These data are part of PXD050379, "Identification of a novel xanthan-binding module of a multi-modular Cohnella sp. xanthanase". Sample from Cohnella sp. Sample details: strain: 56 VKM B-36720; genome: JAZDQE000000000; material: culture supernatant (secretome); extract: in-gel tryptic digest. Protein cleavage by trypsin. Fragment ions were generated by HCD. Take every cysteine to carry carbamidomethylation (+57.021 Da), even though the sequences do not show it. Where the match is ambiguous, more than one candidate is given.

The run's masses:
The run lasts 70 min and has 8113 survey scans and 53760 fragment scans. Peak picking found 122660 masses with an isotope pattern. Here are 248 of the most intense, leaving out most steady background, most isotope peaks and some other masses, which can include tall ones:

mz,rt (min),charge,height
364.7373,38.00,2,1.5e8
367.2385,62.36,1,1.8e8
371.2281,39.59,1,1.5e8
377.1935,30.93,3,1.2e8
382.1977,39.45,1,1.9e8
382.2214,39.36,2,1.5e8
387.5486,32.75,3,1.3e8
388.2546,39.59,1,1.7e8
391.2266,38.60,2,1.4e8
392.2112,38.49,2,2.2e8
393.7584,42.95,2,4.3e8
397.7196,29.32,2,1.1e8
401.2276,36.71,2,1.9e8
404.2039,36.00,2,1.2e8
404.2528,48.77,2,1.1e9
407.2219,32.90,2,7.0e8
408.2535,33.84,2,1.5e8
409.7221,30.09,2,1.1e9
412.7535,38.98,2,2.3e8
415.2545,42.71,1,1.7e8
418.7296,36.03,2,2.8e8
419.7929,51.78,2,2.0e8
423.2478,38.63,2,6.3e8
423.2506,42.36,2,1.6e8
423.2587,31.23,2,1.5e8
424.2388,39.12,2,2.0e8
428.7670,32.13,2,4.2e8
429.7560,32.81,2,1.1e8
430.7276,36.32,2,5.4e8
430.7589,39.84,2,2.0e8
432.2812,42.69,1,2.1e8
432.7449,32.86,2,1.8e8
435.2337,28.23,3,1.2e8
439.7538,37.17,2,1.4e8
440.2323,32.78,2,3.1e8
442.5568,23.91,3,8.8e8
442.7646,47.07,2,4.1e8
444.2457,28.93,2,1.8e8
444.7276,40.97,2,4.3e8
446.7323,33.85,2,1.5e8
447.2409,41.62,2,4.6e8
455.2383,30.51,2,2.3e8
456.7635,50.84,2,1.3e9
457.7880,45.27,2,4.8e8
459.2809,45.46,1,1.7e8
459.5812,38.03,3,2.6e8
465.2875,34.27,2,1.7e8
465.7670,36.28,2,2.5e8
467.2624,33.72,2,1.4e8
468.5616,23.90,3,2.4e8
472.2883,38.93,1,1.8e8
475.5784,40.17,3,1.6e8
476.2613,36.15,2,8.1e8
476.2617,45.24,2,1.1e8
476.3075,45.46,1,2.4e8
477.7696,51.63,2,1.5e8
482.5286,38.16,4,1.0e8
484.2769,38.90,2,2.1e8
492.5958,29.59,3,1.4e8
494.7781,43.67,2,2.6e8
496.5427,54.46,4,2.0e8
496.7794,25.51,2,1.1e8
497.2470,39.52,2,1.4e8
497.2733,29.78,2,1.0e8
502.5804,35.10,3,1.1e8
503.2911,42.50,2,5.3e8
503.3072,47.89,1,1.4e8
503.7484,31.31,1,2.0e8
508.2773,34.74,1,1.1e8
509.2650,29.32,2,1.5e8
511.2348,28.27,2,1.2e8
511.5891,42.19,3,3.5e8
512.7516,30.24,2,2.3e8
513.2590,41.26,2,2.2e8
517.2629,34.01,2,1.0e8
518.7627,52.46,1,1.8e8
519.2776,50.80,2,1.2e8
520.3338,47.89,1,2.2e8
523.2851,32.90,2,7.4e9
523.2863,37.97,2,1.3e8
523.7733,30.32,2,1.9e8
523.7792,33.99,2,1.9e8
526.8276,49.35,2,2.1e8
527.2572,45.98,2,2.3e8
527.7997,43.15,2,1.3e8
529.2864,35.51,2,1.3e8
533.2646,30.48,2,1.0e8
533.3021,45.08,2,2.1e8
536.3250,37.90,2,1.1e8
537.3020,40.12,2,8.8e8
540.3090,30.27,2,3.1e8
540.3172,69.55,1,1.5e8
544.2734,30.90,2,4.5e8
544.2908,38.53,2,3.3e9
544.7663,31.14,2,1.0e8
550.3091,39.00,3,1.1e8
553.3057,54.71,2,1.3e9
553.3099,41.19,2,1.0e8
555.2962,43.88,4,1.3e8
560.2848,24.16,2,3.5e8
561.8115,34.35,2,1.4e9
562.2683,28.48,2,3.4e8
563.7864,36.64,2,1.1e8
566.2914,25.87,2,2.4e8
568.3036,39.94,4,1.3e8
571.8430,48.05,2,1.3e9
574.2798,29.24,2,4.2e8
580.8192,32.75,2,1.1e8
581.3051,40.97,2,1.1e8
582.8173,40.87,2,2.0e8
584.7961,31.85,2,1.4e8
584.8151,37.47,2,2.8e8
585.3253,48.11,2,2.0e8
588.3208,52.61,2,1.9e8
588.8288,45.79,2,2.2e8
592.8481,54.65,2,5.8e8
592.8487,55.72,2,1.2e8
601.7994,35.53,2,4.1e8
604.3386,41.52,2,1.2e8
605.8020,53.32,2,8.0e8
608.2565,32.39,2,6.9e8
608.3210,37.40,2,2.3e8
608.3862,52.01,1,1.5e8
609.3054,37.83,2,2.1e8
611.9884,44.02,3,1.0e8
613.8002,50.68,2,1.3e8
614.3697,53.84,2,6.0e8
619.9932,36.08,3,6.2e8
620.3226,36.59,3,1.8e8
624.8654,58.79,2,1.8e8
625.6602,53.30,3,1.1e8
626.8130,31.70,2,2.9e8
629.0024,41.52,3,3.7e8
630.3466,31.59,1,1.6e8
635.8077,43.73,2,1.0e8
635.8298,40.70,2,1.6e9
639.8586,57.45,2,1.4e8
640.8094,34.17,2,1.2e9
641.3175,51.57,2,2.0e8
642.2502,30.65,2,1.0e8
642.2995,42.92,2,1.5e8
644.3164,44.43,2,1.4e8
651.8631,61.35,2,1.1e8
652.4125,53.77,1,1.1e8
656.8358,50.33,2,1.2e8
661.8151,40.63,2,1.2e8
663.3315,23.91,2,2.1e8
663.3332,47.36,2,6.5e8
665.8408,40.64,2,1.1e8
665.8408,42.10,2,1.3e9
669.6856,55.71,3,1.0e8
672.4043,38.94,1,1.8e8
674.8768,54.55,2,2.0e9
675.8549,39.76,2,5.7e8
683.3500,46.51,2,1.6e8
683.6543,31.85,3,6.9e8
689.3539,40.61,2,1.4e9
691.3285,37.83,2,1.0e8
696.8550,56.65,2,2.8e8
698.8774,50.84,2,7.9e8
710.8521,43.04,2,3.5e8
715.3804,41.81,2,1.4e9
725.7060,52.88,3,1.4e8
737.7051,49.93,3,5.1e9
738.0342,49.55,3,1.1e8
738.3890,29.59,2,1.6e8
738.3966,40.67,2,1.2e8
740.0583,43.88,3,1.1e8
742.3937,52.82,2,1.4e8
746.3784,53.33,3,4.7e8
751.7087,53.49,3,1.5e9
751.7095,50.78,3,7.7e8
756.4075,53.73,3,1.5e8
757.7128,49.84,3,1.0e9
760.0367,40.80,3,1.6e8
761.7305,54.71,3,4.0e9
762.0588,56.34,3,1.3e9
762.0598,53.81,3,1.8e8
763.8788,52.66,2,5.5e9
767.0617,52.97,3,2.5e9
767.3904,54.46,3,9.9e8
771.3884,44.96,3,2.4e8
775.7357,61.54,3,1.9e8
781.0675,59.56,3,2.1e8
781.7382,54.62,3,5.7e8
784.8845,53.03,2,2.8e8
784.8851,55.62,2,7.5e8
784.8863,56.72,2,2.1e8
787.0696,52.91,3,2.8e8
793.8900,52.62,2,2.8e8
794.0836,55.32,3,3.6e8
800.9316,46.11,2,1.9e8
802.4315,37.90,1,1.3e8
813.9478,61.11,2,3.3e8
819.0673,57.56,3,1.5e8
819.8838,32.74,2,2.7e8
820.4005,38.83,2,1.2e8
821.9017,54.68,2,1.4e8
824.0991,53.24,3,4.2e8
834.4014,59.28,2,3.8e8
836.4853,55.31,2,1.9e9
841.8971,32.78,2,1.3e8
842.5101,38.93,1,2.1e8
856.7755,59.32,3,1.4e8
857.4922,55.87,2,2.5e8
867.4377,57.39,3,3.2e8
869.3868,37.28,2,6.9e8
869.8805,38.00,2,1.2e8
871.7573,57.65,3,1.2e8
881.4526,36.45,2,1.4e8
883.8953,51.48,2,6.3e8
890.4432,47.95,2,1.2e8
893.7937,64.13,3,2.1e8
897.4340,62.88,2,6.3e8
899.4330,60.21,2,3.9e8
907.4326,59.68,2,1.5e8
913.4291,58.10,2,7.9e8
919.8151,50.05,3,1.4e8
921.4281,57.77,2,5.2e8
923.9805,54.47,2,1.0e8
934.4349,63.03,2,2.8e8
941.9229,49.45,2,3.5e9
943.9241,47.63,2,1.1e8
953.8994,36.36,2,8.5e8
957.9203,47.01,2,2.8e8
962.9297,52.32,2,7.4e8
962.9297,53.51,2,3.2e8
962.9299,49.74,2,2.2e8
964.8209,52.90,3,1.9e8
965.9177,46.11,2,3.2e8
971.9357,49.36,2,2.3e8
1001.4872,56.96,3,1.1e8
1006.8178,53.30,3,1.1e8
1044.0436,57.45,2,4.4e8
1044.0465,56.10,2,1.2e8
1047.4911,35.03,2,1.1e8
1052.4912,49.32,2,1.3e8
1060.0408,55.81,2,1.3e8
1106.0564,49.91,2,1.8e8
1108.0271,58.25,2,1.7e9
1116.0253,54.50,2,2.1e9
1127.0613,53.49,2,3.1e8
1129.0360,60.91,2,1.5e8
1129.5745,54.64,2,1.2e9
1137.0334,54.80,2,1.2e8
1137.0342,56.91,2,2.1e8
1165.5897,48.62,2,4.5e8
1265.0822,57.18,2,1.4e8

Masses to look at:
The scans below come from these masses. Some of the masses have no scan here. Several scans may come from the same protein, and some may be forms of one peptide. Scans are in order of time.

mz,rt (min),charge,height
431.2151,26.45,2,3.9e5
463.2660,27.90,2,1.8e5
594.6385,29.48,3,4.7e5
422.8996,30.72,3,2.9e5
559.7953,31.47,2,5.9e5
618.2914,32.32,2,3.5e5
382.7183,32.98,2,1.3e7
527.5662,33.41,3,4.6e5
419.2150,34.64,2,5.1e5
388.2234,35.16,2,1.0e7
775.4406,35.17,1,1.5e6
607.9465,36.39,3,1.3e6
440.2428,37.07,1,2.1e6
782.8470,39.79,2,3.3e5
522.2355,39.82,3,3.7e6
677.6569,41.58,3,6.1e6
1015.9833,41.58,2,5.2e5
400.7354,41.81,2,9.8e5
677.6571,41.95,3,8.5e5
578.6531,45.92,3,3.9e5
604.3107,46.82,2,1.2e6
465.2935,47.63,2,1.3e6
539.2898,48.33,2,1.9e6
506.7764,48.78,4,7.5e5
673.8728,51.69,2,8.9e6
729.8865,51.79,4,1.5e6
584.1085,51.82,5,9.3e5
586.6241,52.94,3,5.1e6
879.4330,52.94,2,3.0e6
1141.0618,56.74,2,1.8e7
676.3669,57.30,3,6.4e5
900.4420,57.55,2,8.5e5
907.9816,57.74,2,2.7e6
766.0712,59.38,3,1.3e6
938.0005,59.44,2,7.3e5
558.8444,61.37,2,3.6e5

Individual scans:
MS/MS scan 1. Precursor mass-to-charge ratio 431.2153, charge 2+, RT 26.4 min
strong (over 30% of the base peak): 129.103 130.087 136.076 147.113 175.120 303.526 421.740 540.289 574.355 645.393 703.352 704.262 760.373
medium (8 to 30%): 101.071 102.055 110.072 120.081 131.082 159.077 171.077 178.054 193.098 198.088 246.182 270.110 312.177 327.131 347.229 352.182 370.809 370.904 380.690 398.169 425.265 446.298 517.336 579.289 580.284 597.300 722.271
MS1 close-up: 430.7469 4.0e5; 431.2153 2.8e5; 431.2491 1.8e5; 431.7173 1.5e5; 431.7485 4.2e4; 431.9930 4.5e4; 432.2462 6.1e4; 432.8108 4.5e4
Suggested sequence: TGYDLHR (confidence 99%)
From: DNA polymerase I (polA, A0ABT6TJW2, Cohnella hashimotonis)
Peak identities: 110.072 -> imm. H, 131.082 -> a2, 136.076 -> imm. Y, 159.077 -> b2, 175.120 -> y1, 312.177 -> y2, 352.182 -> y5++, 380.690 -> y6++, 425.265 -> y3, 540.289 -> y4, 703.352 -> y5, 760.373 -> y6

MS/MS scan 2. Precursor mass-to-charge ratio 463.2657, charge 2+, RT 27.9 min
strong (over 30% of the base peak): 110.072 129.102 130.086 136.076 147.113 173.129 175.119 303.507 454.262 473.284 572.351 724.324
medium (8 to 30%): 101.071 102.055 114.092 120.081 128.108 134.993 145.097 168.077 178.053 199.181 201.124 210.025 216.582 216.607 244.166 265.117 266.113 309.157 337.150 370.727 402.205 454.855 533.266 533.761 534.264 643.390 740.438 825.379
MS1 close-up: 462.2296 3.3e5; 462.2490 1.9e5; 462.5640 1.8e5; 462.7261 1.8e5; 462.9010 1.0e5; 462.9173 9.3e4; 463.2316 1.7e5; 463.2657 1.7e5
Suggested sequence: QGPAVQAVR (confidence 99%)
From: O-methyltransferase (KB449_17470, A0ABT6TJM7, Cohnella hashimotonis)
Peak identities: 101.071 -> a1, 168.077 -> b2-H2O, 175.119 -> y1, 266.113 -> b3-NH3, 337.150 -> b4-NH3, 370.727 -> y7++, 454.262 -> precursor-H2O++, 473.284 -> y4, 572.351 -> y5, 643.390 -> y6, 740.438 -> y7

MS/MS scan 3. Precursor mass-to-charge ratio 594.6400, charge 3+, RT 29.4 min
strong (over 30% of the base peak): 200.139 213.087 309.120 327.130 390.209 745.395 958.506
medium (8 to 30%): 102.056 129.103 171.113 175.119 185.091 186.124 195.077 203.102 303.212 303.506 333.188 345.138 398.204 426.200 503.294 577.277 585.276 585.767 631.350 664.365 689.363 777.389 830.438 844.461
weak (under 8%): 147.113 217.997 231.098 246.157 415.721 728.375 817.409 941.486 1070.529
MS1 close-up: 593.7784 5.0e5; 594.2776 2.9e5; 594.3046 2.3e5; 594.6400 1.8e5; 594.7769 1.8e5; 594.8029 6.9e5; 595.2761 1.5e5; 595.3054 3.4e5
Suggested sequence: NIGAHLQTEQAEADKR at M+1 (confidence 80%); else something else (confidence 20%)
From: Flotillin-like protein FloA (floA, A0ABT6TIG2, Cohnella hashimotonis), if the peptide is right
Peak identities: 102.056 -> imm. E, 175.119 -> y1, 200.139 -> a2, 303.212 -> y2, 689.363 -> y6, 777.389 -> y14++, 817.409 -> y7

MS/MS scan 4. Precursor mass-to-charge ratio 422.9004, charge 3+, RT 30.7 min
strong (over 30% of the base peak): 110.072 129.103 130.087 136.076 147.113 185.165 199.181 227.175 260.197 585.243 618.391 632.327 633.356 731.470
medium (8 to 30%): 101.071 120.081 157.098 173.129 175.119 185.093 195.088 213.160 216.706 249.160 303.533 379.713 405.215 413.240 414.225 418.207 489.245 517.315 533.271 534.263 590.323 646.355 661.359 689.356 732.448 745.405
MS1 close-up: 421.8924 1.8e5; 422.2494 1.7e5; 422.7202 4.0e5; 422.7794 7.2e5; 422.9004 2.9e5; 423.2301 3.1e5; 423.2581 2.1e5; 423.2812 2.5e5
Suggested sequence: no peptide assigned

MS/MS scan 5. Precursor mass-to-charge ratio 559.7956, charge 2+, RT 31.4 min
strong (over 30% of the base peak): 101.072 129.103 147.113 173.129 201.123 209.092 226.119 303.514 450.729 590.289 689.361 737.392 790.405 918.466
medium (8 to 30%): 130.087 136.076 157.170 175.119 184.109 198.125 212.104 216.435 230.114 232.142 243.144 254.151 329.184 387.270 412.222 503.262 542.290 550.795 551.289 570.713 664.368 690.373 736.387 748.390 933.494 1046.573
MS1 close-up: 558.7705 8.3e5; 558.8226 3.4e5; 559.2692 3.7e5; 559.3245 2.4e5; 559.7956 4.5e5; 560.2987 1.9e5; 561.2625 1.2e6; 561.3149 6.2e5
Suggested sequence: SLQTVSAAEGR (confidence 99%)
From: Protein HflC (KB449_28490, A0ABT6TSJ6, Cohnella hashimotonis)
Peak identities: 101.072 -> imm. Q, 173.129 -> a2, 175.119 -> y1, 201.123 -> b2, 212.104 -> int. QT-H2O, 230.114 -> int. QT, 232.142 -> y2, 329.184 -> b3, 412.222 -> b4-H2O, 450.729 -> y9-H2O++, 503.262 -> y5, 550.795 -> precursor-H2O++, 551.289 -> precursor-NH3++, 590.289 -> y6, 689.361 -> y7, 790.405 -> y8, 918.466 -> y9

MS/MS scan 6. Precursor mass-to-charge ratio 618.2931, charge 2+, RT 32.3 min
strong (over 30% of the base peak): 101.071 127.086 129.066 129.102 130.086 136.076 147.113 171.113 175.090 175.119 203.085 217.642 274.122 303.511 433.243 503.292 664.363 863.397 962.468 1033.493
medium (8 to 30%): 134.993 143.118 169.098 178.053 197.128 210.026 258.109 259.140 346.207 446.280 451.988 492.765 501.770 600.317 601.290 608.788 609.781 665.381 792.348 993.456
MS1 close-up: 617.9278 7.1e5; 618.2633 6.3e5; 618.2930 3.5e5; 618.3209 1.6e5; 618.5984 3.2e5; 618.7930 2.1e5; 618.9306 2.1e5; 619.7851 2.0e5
Suggested sequence: AMAVAQEQEMK (confidence 99%)
From: Flotillin-like protein FloA (floA, A0ABT6TIG2, Cohnella hashimotonis)
Peak identities: 101.071 -> imm. Q, 129.102 -> y1-H2O, 130.086 -> y1-NH3, 147.113 -> y1, 175.090 -> a2, 203.085 -> b2, 274.122 -> b3, 609.781 -> precursor-NH3++, 792.348 -> y6, 863.397 -> y7, 962.468 -> y8, 1033.493 -> y9

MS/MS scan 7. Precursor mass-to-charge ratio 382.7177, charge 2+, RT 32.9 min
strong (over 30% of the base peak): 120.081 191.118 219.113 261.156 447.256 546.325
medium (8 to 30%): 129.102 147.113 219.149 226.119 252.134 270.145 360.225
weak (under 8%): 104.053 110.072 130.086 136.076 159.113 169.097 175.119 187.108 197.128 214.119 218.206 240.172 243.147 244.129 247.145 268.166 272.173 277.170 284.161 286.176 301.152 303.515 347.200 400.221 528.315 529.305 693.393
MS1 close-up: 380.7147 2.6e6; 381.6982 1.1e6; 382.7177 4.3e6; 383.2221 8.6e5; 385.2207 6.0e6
Suggested sequence: AFVSVNK (confidence 99%)
From: Trans-2-enoyl-CoA reductase [NADH] (fabV, A0ABT6TKM9, Cohnella hashimotonis)
Peak identities: 120.081 -> imm. F, 129.102 -> y1-H2O, 130.086 -> y1-NH3, 147.113 -> y1, 159.113 -> int. VS-CO, 169.097 -> int. VS-H2O, 187.108 -> int. VS, 191.118 -> a2, 214.119 -> int. VN, 219.113 -> b2, 219.149 -> int. FV-CO, 243.147 -> y2-H2O, 244.129 -> y2-NH3, 247.145 -> int. FV, 261.156 -> y2, 268.166 -> int. VSV-H2O, 286.176 -> int. VSV, 301.152 -> int. SVN, 347.200 -> y6++, 360.225 -> y3, 400.221 -> int. VSVN, 447.256 -> y4, 528.315 -> y5-H2O, 546.325 -> y5, 693.393 -> y6

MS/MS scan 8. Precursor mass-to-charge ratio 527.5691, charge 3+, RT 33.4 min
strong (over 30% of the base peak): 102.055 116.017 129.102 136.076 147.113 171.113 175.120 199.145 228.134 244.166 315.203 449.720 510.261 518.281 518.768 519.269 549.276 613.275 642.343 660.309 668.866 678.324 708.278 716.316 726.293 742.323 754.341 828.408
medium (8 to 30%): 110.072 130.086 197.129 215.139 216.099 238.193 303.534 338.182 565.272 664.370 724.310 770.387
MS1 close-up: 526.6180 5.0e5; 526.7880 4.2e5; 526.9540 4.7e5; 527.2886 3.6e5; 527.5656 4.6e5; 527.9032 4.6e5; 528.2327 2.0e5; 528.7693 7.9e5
Suggested sequence: ELHEGCIEQM(+15.99)YR (confidence 90%)
From: Trans-2-enoyl-CoA reductase [NADH] (fabV, A0ABT6TKM9, Cohnella hashimotonis)
Peak identities: 102.055 -> a1, 110.072 -> imm. H, 136.076 -> imm. Y, 175.120 -> y1, 215.139 -> a2, 338.182 -> y2, 613.275 -> y4, 678.324 -> y5-CH4SO, 708.278 -> b6-H2O, 724.310 -> y5-H2O, 726.293 -> b6, 742.323 -> y5

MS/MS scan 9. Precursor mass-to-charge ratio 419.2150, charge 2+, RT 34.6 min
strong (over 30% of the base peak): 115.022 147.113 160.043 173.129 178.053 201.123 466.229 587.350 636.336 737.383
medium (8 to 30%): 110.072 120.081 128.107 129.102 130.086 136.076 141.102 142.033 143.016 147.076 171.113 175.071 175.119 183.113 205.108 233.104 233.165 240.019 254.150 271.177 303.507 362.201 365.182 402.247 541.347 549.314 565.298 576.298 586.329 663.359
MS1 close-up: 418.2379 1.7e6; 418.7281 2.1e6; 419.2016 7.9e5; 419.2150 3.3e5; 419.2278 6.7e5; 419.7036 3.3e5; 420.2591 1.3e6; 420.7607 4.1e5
Suggested sequence: SSNFNLR (confidence 95%)
From: DNA polymerase I (polA, A0ABT6TJW2, Cohnella hashimotonis)
Peak identities: 120.081 -> imm. F, 147.076 -> a2, 175.071 -> b2, 175.119 -> y1, 271.177 -> y2-NH3, 402.247 -> y3, 549.314 -> y4, 663.359 -> y5

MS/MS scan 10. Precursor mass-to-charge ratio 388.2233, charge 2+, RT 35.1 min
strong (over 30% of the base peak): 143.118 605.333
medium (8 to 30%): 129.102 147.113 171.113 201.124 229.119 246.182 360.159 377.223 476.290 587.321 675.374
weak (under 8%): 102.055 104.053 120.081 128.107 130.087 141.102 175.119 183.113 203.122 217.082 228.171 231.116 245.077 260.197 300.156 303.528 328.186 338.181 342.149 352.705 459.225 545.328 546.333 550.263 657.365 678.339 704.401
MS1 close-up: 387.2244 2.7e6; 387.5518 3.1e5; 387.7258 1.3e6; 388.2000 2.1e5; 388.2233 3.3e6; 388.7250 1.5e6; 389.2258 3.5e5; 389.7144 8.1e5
Suggested sequence: AVEVMVK (confidence 99%)
From: Small ribosomal subunit protein uS11 (rpsK, A0ABT6T9C1, Cohnella hashimotonis)
Peak identities: 102.055 -> imm. E, 104.053 -> imm. M, 129.102 -> y1-H2O, 130.087 -> y1-NH3, 143.118 -> a2, 147.113 -> y1, 171.113 -> b2, 201.124 -> int. VE-CO, 203.122 -> int. VM-CO, 228.171 -> y2-H2O, 229.119 -> int. VE, 231.116 -> int. VM, 246.182 -> y2, 300.156 -> b3, 328.186 -> int. VEV, 342.149 -> int. EVM-H2O, 352.705 -> y6++, 360.159 -> int. EVM, 377.223 -> y3, 459.225 -> int. VEVM, 476.290 -> y4, 587.321 -> y5-H2O, 605.333 -> y5, 704.401 -> y6

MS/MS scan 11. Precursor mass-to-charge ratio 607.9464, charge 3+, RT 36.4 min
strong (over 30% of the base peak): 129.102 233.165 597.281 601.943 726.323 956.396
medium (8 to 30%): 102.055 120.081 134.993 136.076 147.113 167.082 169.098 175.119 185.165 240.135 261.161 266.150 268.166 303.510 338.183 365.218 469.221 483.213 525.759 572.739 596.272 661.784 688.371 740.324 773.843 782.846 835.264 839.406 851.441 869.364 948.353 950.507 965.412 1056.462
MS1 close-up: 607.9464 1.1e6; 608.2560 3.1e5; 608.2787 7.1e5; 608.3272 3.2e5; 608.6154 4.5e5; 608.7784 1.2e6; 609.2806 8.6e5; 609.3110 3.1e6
Suggested sequence: EKELHEGCIEQMYR (confidence 99%)
From: Trans-2-enoyl-CoA reductase [NADH] (fabV, A0ABT6TKM9, Cohnella hashimotonis)
Peak identities: 102.055 -> a1, 136.076 -> imm. Y, 175.119 -> y1, 240.135 -> b2-H2O, 338.183 -> y2, 469.221 -> y3, 483.213 -> b8-H2O++, 597.281 -> y4, 601.943 -> precursor-H2O+++, 661.784 -> y10++, 726.323 -> y5, 773.843 -> y12-H2O++, 782.846 -> y12++, 839.406 -> y6, 965.412 -> b8-H2O, 1056.462 -> y8

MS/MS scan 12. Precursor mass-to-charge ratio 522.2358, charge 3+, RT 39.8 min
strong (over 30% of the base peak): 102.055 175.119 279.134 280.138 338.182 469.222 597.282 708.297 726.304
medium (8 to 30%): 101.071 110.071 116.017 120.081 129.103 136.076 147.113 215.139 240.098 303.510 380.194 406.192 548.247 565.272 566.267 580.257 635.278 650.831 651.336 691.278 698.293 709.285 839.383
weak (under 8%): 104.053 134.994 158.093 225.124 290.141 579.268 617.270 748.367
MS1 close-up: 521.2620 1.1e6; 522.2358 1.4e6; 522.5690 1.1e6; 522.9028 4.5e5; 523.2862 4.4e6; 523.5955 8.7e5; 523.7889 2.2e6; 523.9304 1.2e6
Compared with scan 8, the neutral mass is about 16.00 Da lighter. Recurring here: scan 8's y1 and y2. Shifted by that mass: scan 8's y4 to 597.282.
Suggested sequence: ELHEGCIEQMYR (confidence 99%)
From: Trans-2-enoyl-CoA reductase [NADH] (fabV, A0ABT6TKM9, Cohnella hashimotonis)
Peak identities: 101.071 -> imm. Q, 102.055 -> a1, 104.053 -> imm. M, 110.071 -> imm. H, 136.076 -> imm. Y, 158.093 -> y1-NH3, 175.119 -> y1, 215.139 -> a2, 225.124 -> b2-H2O, 338.182 -> y2, 380.194 -> b3, 469.222 -> y3, 548.247 -> b5-H2O, 579.268 -> y4-H2O, 580.257 -> y4-NH3, 597.282 -> y4, 839.383 -> b7

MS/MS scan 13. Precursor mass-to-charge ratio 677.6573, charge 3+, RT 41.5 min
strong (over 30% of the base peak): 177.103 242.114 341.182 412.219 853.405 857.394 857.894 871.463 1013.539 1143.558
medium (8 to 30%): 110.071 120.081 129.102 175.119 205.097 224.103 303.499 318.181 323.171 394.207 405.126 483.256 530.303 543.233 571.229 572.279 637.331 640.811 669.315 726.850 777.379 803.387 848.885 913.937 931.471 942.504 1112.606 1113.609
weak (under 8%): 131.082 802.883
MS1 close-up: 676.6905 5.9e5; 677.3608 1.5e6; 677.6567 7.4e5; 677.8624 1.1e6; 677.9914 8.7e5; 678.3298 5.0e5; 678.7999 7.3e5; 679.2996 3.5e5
Suggested sequence: GFICTTAHPDGCAIQVQR (confidence 99%)
From: Trans-2-enoyl-CoA reductase [NADH] (fabV, A0ABT6TKM9, Cohnella hashimotonis)
Peak identities: 110.071 -> imm. H, 120.081 -> imm. F, 175.119 -> y1, 177.103 -> a2, 205.097 -> b2, 318.181 -> b3, 530.303 -> y4, 572.279 -> y10++, 640.811 -> y11++, 726.850 -> y13++, 777.379 -> y14++, 848.885 -> y15-NH3++, 857.394 -> y15++, 857.894 -> y15++ 13C, 913.937 -> y16++, 931.471 -> y8, 1143.558 -> y10

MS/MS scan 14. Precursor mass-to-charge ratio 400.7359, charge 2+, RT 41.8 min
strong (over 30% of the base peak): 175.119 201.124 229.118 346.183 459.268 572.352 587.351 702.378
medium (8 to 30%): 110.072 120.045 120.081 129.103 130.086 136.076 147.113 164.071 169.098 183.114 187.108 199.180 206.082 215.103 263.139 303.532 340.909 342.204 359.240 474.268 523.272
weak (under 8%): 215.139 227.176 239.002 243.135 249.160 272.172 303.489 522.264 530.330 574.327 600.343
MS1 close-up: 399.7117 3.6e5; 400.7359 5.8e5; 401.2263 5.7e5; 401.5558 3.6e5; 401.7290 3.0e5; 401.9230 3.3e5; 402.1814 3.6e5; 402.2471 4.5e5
Suggested sequence: DILLGNR (confidence 40%); else something else (confidence 60%)
From: Prephenate dehydrogenase (KB449_11045, A0ABT6TGR9, Cohnella hashimotonis), if the peptide is right
Peak identities: 175.119 -> y1, 199.180 -> int. IL-CO, 201.124 -> a2, 227.176 -> int. IL, 229.118 -> b2, 342.204 -> b3, 346.183 -> y3, 459.268 -> y4, 572.352 -> y5

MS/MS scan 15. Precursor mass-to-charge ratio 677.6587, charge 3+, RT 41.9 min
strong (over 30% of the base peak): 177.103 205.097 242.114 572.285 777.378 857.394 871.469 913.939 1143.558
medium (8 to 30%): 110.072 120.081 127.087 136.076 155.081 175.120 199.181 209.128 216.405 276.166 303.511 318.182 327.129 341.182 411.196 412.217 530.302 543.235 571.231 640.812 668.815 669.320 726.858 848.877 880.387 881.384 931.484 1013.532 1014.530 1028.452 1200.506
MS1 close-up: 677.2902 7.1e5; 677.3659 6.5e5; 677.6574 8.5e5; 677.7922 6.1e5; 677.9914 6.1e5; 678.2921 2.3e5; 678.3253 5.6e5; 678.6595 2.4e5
The same precursor as scan 13 and at about the same time. The peaks in common include that scan's y8, y10, y10++, y11++, y13++, y14++, y15++ and y16++.
Suggested sequence: GFICTTAHPDGCAIQVQR (confidence 99%)
From: Trans-2-enoyl-CoA reductase [NADH] (fabV, A0ABT6TKM9, Cohnella hashimotonis)
Peak identities: 110.072 -> imm. H, 120.081 -> imm. F, 175.120 -> y1, 177.103 -> a2, 205.097 -> b2, 318.182 -> b3, 411.196 -> int. TTAH, 530.302 -> y4, 572.285 -> y10++, 640.812 -> y11++, 726.858 -> y13++, 777.378 -> y14++, 848.877 -> y15-NH3++, 857.394 -> y15++, 913.939 -> y16++, 931.484 -> y8, 1143.558 -> y10

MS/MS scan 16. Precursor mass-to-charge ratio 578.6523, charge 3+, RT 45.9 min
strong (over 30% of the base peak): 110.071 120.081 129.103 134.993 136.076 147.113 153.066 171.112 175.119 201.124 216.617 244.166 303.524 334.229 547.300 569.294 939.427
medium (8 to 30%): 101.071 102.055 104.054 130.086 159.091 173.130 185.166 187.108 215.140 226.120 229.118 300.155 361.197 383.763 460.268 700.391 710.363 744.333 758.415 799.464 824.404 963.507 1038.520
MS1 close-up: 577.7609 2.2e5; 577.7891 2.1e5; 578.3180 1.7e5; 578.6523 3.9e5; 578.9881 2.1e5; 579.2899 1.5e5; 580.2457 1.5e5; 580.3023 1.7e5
Suggested sequence: DKKPIIVDNYSVWR at M+1 (confidence 99%)
From: Protein HflC (KB449_28490, A0ABT6TSJ6, Cohnella hashimotonis)
Peak identities: 136.076 -> imm. Y, 159.091 -> imm. W, 175.119 -> y1, 226.120 -> b2-H2O, 361.197 -> y2, 460.268 -> y3, 547.300 -> y4, 710.363 -> y5, 824.404 -> y6, 939.427 -> y7

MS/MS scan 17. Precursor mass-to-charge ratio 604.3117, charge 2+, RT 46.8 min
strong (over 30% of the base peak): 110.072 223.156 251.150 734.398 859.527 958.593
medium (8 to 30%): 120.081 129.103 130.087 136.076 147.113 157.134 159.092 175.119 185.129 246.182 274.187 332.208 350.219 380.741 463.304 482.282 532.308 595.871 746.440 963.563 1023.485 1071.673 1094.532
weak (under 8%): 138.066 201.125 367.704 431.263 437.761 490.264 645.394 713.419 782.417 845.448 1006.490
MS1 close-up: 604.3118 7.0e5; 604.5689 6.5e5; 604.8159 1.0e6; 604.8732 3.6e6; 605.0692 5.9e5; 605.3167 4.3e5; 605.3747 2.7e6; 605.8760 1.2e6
Suggested sequence: IASSDPYIWR (confidence 90%)
From: Prephenate dehydrogenase (KB449_11045, A0ABT6TGR9, Cohnella hashimotonis)
Peak identities: 136.076 -> imm. Y, 157.134 -> a2, 159.092 -> imm. W, 175.119 -> y1, 185.129 -> b2, 367.704 -> y5++, 734.398 -> y5, 1023.485 -> y8, 1094.532 -> y9

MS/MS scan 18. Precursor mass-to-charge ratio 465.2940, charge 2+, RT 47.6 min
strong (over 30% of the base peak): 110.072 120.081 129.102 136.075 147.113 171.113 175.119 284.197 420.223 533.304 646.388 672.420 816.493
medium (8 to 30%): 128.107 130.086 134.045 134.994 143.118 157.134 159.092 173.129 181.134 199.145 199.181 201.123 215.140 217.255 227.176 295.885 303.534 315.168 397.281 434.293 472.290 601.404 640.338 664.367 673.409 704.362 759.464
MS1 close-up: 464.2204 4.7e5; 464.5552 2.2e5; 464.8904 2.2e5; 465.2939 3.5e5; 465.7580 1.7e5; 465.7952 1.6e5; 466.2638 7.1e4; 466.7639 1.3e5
Suggested sequence: IGIILGSTR (confidence 95%)
From: NAD(P)H-dependent FMN reductase (DFP98_11766, A0A3D9JMB4, Cohnella phaseoli)
Peak identities: 143.118 -> a2, 171.113 -> b2, 175.119 -> y1, 284.197 -> b3, 397.281 -> b4, 420.223 -> y4, 533.304 -> y5, 646.388 -> y6, 816.493 -> y8

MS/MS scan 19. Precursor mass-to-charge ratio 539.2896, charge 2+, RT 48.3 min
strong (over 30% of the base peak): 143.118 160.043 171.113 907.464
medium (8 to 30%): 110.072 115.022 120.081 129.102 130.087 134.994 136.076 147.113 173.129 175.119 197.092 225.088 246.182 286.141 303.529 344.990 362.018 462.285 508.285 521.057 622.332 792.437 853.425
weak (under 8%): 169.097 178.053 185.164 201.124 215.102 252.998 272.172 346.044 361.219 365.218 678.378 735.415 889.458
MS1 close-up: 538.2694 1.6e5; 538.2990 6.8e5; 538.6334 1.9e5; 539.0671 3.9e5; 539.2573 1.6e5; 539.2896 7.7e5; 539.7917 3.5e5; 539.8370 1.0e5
Suggested sequence: IGDAVYNAVR (confidence 55%); else something else (confidence 45%)
From: Protein HflC (KB449_28490, A0ABT6TSJ6, Cohnella hashimotonis), if the peptide is right
Peak identities: 136.076 -> imm. Y, 143.118 -> a2, 171.113 -> b2, 175.119 -> y1, 286.141 -> b3, 622.332 -> y5, 792.437 -> y7, 889.458 -> y8-H2O, 907.464 -> y8

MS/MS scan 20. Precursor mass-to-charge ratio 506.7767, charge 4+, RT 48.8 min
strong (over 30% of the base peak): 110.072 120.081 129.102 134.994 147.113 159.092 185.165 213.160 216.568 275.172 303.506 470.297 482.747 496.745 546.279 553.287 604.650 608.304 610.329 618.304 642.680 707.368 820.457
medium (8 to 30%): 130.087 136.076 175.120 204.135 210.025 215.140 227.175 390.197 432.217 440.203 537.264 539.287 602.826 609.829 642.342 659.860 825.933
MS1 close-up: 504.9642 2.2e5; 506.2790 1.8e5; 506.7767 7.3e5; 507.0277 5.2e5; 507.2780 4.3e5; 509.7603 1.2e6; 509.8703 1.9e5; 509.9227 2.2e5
Suggested sequence: VLEEERPTHLIVAFDAGK (confidence 99%)
From: DNA polymerase I (polA, A0ABT6TJW2, Cohnella hashimotonis)
Peak identities: 110.072 -> imm. H, 120.081 -> imm. F, 129.102 -> y1-H2O, 130.087 -> y1-NH3, 147.113 -> y1, 185.165 -> a2, 204.135 -> y2, 213.160 -> b2, 227.175 -> int. LI, 275.172 -> y3, 390.197 -> y4, 537.264 -> y5, 546.279 -> b9++, 602.826 -> b10++, 604.650 -> y16+++, 608.304 -> y6, 642.342 -> y17+++, 642.680 -> y17+++ 13C, 707.368 -> y7, 820.457 -> y8

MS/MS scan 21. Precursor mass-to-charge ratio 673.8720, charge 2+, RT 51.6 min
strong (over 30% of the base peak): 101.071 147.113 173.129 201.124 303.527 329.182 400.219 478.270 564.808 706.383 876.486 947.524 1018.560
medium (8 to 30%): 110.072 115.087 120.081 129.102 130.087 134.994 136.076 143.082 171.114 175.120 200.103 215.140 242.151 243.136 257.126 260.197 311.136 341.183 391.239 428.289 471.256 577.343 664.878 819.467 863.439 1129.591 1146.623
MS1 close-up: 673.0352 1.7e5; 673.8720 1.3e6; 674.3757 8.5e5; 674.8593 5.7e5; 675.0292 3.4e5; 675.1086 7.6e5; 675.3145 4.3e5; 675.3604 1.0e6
Suggested sequence: SLQAAGLEVSMIK (confidence 99%)
From: Small ribosomal subunit protein uS11 (rpsK, A0ABT6T9C1, Cohnella hashimotonis)
Peak identities: 101.071 -> imm. Q, 115.087 -> int. AA-CO, 129.102 -> y1-H2O, 130.087 -> y1-NH3, 143.082 -> int. AA, 147.113 -> y1, 171.114 -> int. GL, 173.129 -> a2, 200.103 -> int. QA, 201.124 -> b2, 215.140 -> int. LE-CO, 242.151 -> int. LQ, 243.136 -> int. LE, 260.197 -> y2, 329.182 -> b3, 391.239 -> y3, 400.219 -> b4, 471.256 -> b5, 478.270 -> y4, 564.808 -> y11-H2O++, 577.343 -> y5, 706.383 -> y6, 819.467 -> y7, 876.486 -> y8, 947.524 -> y9, 1018.560 -> y10, 1129.591 -> y11-NH3, 1146.623 -> y11

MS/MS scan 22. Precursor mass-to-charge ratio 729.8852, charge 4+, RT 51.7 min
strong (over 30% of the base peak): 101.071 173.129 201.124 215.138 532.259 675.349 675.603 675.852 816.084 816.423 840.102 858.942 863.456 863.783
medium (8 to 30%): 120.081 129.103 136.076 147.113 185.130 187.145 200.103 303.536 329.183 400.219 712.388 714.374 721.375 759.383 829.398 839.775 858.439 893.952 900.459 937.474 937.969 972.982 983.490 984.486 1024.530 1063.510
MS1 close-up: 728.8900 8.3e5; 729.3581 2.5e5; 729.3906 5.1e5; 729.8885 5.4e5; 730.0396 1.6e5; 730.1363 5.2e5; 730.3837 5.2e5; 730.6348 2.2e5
Compared with scan 21, this peptide measures about 1569.78 Da heavier. The peaks in common include scan 21's b2, b3, b4 and y1.
Suggested sequence: SLQAAGLEVSMIKDVTPIPHN(+0.98)GCRPPK (confidence 90%)
From: Small ribosomal subunit protein uS11 (rpsK, A0ABT6T9C1, Cohnella hashimotonis)
Peak identities: 101.071 -> imm. Q, 129.103 -> y1-H2O, 147.113 -> y1, 173.129 -> a2, 200.103 -> int. QA, 201.124 -> b2, 329.183 -> b3, 400.219 -> b4, 532.259 -> y9++, 714.374 -> y6, 759.383 -> y20+++, 816.084 -> y22+++, 816.423 -> y22+++ 13C, 829.398 -> y7, 839.775 -> y23+++, 840.102 -> y23+++ 13C, 858.942 -> y15++, 863.456 -> y24+++, 863.783 -> y24+++ 13C, 1024.530 -> y18++, 1063.510 -> y9

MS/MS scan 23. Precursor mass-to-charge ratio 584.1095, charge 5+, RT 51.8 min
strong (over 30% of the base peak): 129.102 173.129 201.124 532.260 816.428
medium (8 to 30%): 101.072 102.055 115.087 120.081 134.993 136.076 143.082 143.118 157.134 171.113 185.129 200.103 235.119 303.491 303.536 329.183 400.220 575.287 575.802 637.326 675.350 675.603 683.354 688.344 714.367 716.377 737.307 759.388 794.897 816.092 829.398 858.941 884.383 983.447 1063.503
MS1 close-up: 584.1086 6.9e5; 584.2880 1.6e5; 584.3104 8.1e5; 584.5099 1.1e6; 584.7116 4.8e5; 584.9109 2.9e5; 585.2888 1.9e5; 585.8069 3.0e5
Same neutral mass as scan 22, in a different charge state and at about the same time. Recurring here: that scan's b4, y6, y7, y9, y9++, y15++, y20+++ and y22+++.
Suggested sequence: SLQAAGLEVSMIKDVTPIPHN(+0.98)GCRPPK (confidence 98%)
From: Small ribosomal subunit protein uS11 (rpsK, A0ABT6T9C1, Cohnella hashimotonis)
Peak identities: 101.072 -> imm. Q, 102.055 -> imm. E, 115.087 -> int. AA-CO, 129.102 -> y1-H2O, 143.082 -> int. AA, 171.113 -> y3++, 173.129 -> a2, 200.103 -> int. QA, 201.124 -> b2, 235.119 -> int. PH, 329.183 -> b3, 400.220 -> b4, 532.260 -> y9++, 637.326 -> y11++, 683.354 -> y18+++, 714.367 -> y6, 716.377 -> y19+++, 759.388 -> y20+++, 794.897 -> y14++, 816.092 -> y22+++, 816.428 -> y22+++ 13C, 829.398 -> y7, 858.941 -> y15++, 1063.503 -> y9

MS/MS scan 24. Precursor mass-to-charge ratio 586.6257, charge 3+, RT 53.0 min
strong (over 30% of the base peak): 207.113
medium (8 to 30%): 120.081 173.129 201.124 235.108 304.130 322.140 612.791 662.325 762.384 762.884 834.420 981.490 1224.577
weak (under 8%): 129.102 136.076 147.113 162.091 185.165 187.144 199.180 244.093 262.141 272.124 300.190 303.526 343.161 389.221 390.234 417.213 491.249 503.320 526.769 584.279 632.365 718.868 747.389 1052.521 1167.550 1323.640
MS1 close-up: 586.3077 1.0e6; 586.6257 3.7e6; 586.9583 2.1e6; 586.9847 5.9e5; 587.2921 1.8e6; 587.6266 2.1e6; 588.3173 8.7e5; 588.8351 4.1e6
Suggested sequence: SFSIVGDAFSDEIKDK (confidence 99%)
From: Trans-2-enoyl-CoA reductase [NADH] (fabV, A0ABT6TKM9, Cohnella hashimotonis)
Peak identities: 120.081 -> imm. F, 129.102 -> y1-H2O, 147.113 -> y1, 173.129 -> int. SI-CO, 201.124 -> int. SI, 207.113 -> a2, 235.108 -> b2, 244.093 -> int. GDA, 262.141 -> y2, 272.124 -> int. VGD, 300.190 -> int. SIV, 304.130 -> b3-H2O, 322.140 -> b3, 343.161 -> int. VGDA, 390.234 -> y3, 417.213 -> b4-H2O, 491.249 -> y8++, 503.320 -> y4, 526.769 -> y9++, 584.279 -> y10++, 612.791 -> y11++, 632.365 -> y5, 662.325 -> y12++, 718.868 -> y13++, 747.389 -> y6, 762.384 -> y14++, 762.884 -> y14++ 13C, 834.420 -> y7, 981.490 -> y8, 1052.521 -> y9, 1167.550 -> y10, 1224.577 -> y11, 1323.640 -> y12

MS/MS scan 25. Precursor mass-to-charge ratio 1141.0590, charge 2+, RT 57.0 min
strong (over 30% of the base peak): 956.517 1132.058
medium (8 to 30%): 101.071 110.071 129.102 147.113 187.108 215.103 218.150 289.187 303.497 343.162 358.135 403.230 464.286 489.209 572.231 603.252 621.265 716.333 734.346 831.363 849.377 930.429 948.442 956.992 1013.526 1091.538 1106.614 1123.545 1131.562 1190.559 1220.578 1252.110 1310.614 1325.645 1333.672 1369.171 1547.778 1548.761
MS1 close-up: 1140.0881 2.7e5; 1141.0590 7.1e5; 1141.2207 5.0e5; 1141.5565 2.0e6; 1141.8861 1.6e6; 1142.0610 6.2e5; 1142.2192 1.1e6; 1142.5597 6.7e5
Suggested sequence: not identified

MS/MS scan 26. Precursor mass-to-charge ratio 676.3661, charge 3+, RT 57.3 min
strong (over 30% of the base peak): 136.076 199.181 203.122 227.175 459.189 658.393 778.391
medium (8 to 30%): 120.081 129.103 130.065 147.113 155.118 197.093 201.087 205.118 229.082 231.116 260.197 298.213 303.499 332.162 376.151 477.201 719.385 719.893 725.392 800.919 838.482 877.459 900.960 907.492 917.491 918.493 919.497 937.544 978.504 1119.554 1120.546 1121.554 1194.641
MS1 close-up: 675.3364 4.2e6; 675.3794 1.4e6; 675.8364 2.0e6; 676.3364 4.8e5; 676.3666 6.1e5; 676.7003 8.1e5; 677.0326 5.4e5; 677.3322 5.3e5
Suggested sequence: LLAEYGSVEQVLAHAGEIK (confidence 99%)
From: DNA polymerase I (polA, A0ABT6TJW2, Cohnella hashimotonis)
Peak identities: 129.103 -> y1-H2O, 136.076 -> imm. Y, 147.113 -> y1, 199.181 -> a2, 227.175 -> b2, 260.197 -> y2, 298.213 -> b3, 719.385 -> y14++, 725.392 -> y7, 800.919 -> y15++, 838.482 -> y8, 900.960 -> y17++, 937.544 -> y9, 1194.641 -> y11

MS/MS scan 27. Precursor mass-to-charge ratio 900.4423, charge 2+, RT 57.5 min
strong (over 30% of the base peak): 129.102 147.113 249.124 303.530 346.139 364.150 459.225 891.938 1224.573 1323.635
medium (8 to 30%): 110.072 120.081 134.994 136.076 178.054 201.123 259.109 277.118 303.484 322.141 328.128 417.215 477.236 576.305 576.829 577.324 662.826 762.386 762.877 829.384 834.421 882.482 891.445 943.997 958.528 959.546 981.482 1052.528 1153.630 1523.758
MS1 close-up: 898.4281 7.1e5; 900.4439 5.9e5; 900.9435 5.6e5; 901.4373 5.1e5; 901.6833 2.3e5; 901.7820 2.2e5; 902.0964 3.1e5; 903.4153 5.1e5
Compared with scan 24, the neutral mass is about 42.01 Da heavier. Recurring here: scan 24's y1, y7, y8, y9, y11, y12 and y14++. Moved by the same mass: that scan's b2 to 277.118, b3 to 364.150.
Suggested sequence: (+42.01)-SFSIVGDAFSDEIKDK (confidence 85%); else something else (confidence 15%)
From: Trans-2-enoyl-CoA reductase [NADH] (fabV, A0ABT6TKM9, Cohnella hashimotonis)
Peak identities: 120.081 -> imm. F, 129.102 -> y1-H2O, 147.113 -> y1, 201.123 -> int. SI, 249.124 -> a2, 259.109 -> b2-H2O, 277.118 -> b2, 346.139 -> b3-H2O, 364.150 -> b3, 459.225 -> b4-H2O, 477.236 -> b4, 576.305 -> b5, 762.386 -> y14++, 834.421 -> y7, 981.482 -> y8, 1052.528 -> y9, 1224.573 -> y11, 1323.635 -> y12, 1523.758 -> y14

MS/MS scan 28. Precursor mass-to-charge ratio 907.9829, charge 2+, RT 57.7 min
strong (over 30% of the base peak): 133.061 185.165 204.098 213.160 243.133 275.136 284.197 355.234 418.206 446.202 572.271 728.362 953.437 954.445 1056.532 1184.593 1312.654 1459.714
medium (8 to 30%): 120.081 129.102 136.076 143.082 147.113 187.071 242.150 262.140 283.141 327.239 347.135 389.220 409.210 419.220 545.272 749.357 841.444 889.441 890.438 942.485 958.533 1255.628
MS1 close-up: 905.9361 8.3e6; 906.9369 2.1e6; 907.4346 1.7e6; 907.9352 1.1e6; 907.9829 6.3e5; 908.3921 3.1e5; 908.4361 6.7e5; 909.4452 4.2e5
Suggested sequence: IVAAFGAGANTIGVYFDK at M+1 (confidence 99%)
From: Trans-2-enoyl-CoA reductase [NADH] (fabV, A0ABT6TKM9, Cohnella hashimotonis)
Peak identities: 120.081 -> imm. F, 129.102 -> y1-H2O, 136.076 -> imm. Y, 143.082 -> int. AA, 147.113 -> y1, 185.165 -> a2, 213.160 -> b2, 242.150 -> int. VAA, 262.140 -> y2, 284.197 -> b3, 327.239 -> a4, 355.234 -> b4, 389.220 -> int. VAAF, 409.210 -> y3, 572.271 -> y4, 728.362 -> y6, 841.444 -> y7, 942.485 -> y8, 1056.532 -> y9, 1184.593 -> y11, 1255.628 -> y12, 1312.654 -> y13, 1459.714 -> y14

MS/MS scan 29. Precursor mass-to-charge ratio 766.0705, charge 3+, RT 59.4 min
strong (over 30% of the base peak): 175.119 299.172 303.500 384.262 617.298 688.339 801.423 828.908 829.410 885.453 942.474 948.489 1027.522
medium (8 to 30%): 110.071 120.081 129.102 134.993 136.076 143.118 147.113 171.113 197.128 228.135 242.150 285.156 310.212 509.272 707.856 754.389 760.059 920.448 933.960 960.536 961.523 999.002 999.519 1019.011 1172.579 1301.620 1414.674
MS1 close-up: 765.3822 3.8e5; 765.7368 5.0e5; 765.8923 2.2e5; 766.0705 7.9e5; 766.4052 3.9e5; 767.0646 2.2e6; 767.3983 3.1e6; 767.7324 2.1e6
Suggested sequence: AGLGLNINQLESHFLAGGNVDR at M+1 (confidence 99%)
From: Flotillin-like protein FloA (floA, A0ABT6TIG2, Cohnella hashimotonis)
Peak identities: 110.071 -> imm. H, 120.081 -> imm. F, 143.118 -> int. GL-CO, 171.113 -> int. GL, 175.119 -> y1, 228.135 -> int. LN, 242.150 -> b3, 285.156 -> int. GLN, 299.172 -> b4, 509.272 -> b6-NH3, 617.298 -> y6, 688.339 -> y7, 707.856 -> y13++, 760.059 -> precursor-NH3+++, 801.423 -> y8, 828.908 -> y15++, 829.410 -> y15++ 13C, 885.453 -> y16++, 933.960 -> y17-NH3++, 942.474 -> y17++, 948.489 -> y9, 999.002 -> y18++, 1019.011 -> y19-NH3++, 1027.522 -> y19++, 1172.579 -> y11, 1301.620 -> y12

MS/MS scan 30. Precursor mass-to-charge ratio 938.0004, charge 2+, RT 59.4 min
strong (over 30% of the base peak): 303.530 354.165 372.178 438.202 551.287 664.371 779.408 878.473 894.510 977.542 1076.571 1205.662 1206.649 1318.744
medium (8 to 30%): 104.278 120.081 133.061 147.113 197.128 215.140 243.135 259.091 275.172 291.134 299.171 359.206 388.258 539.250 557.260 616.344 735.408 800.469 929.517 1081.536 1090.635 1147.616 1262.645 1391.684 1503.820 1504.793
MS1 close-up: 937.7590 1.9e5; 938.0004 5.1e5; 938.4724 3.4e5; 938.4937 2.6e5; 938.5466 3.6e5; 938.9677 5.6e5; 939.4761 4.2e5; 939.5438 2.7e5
Suggested sequence: not identified

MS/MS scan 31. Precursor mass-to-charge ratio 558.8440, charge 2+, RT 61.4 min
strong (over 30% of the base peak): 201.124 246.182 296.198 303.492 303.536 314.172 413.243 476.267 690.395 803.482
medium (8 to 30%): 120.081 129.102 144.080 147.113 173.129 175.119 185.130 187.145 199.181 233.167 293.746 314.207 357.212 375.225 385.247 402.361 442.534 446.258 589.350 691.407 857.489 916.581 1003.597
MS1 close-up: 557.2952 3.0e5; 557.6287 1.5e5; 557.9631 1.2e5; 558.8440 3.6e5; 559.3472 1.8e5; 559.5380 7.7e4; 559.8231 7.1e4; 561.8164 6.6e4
Suggested sequence: ISIITLVAMR (confidence 99%)
From: Flotillin-like protein FloA (floA, A0ABT6TIG2, Cohnella hashimotonis)
Peak identities: 173.129 -> a2, 175.119 -> y1, 201.124 -> b2, 296.198 -> b3-H2O, 314.207 -> b3, 385.247 -> int. TLVA, 476.267 -> y4, 589.350 -> y5, 690.395 -> y6, 803.482 -> y7, 1003.597 -> y9

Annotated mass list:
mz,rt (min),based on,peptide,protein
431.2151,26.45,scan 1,TGYDLHR,polA
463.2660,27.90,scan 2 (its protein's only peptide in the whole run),QGPAVQAVR,O-methyltransferase (A0ABT6TJM7) (rests on one peptide)
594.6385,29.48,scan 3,NIGAHLQTEQAEADKR at M+1 (uncertain),"floA, if the peptide is right"
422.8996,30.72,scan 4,unassigned,-
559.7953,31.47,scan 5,SLQTVSAAEGR,Protein HflC (A0ABT6TSJ6)
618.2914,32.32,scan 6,AMAVAQEQEMK,floA
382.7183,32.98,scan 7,AFVSVNK,fabV
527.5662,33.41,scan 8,ELHEGCIEQM(+15.99)YR,fabV
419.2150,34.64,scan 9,SSNFNLR,polA
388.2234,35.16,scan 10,AVEVMVK,rpsK
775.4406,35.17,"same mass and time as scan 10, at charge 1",AVEVMVK,rpsK
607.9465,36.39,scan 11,EKELHEGCIEQMYR,fabV
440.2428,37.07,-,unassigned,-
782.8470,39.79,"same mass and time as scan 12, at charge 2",ELHEGCIEQMYR,fabV
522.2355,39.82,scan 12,ELHEGCIEQMYR,fabV
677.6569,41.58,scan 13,GFICTTAHPDGCAIQVQR,fabV
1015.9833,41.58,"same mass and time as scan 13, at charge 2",GFICTTAHPDGCAIQVQR,fabV
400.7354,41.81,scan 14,DILLGNR (only a guess),"Prephenate dehydrogenase (A0ABT6TGR9), if the peptide is right"
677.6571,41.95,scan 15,GFICTTAHPDGCAIQVQR,fabV
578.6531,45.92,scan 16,DKKPIIVDNYSVWR at M+1,Protein HflC (A0ABT6TSJ6)
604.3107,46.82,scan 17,IASSDPYIWR,Prephenate dehydrogenase (A0ABT6TGR9)
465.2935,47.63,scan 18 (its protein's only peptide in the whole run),IGIILGSTR,NAD(P)H-dependent FMN reductase (A0A3D9JMB4) (rests on one peptide)
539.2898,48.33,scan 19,IGDAVYNAVR (uncertain),"Protein HflC (A0ABT6TSJ6), if the peptide is right"
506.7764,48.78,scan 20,VLEEERPTHLIVAFDAGK,polA
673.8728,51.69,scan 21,SLQAAGLEVSMIK,rpsK
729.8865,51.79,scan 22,SLQAAGLEVSMIKDVTPIPHN(+0.98)GCRPPK,rpsK
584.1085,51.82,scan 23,SLQAAGLEVSMIKDVTPIPHN(+0.98)GCRPPK,rpsK
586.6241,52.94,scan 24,SFSIVGDAFSDEIKDK,fabV
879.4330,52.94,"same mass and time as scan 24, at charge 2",SFSIVGDAFSDEIKDK,fabV
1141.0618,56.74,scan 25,unassigned,-
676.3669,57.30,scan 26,LLAEYGSVEQVLAHAGEIK,polA
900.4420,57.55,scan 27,(+42.01)-SFSIVGDAFSDEIKDK,fabV
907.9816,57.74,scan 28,IVAAFGAGANTIGVYFDK at M+1,fabV
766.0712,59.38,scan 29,AGLGLNINQLESHFLAGGNVDR at M+1,floA
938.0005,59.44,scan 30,unassigned,-
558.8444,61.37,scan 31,ISIITLVAMR,floA

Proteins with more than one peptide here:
- Scans 1, 9, 20 and 26: 4 peptides of DNA polymerase I (polA, A0ABT6TJW2, Cohnella hashimotonis). These scans cover residues 57-74, 216-234, 393-399 and 802-808 of its 900 residues.
- Scans 5 and 16: 2 peptides of Protein HflC (KB449_28490, A0ABT6TSJ6, Cohnella hashimotonis). These scans cover residues 81-94 and 104-114 of its 290 residues. Scan 19 may belong here too.
- Scans 6, 29 and 31: 3 peptides of Flotillin-like protein FloA (floA, A0ABT6TIG2, Cohnella hashimotonis). These scans cover residues 45-54, 73-94 and 260-270 of its 334 residues. Scan 3 may belong here too.
- Scans 7, 8, 11, 12, 13, 15, 24, 27 and 28: 6 peptides of Trans-2-enoyl-CoA reductase [NADH] (fabV, A0ABT6TKM9, Cohnella hashimotonis). These scans cover residues 9-26, 58-75, 104-119, 264-270 and 296-309 of its 396 residues.
- Scans 10, 21, 22 and 23: 3 peptides of Small ribosomal subunit protein uS11 (rpsK, A0ABT6T9C1, Cohnella hashimotonis). These scans cover residues 84-90 and 102-128 of its 132 residues.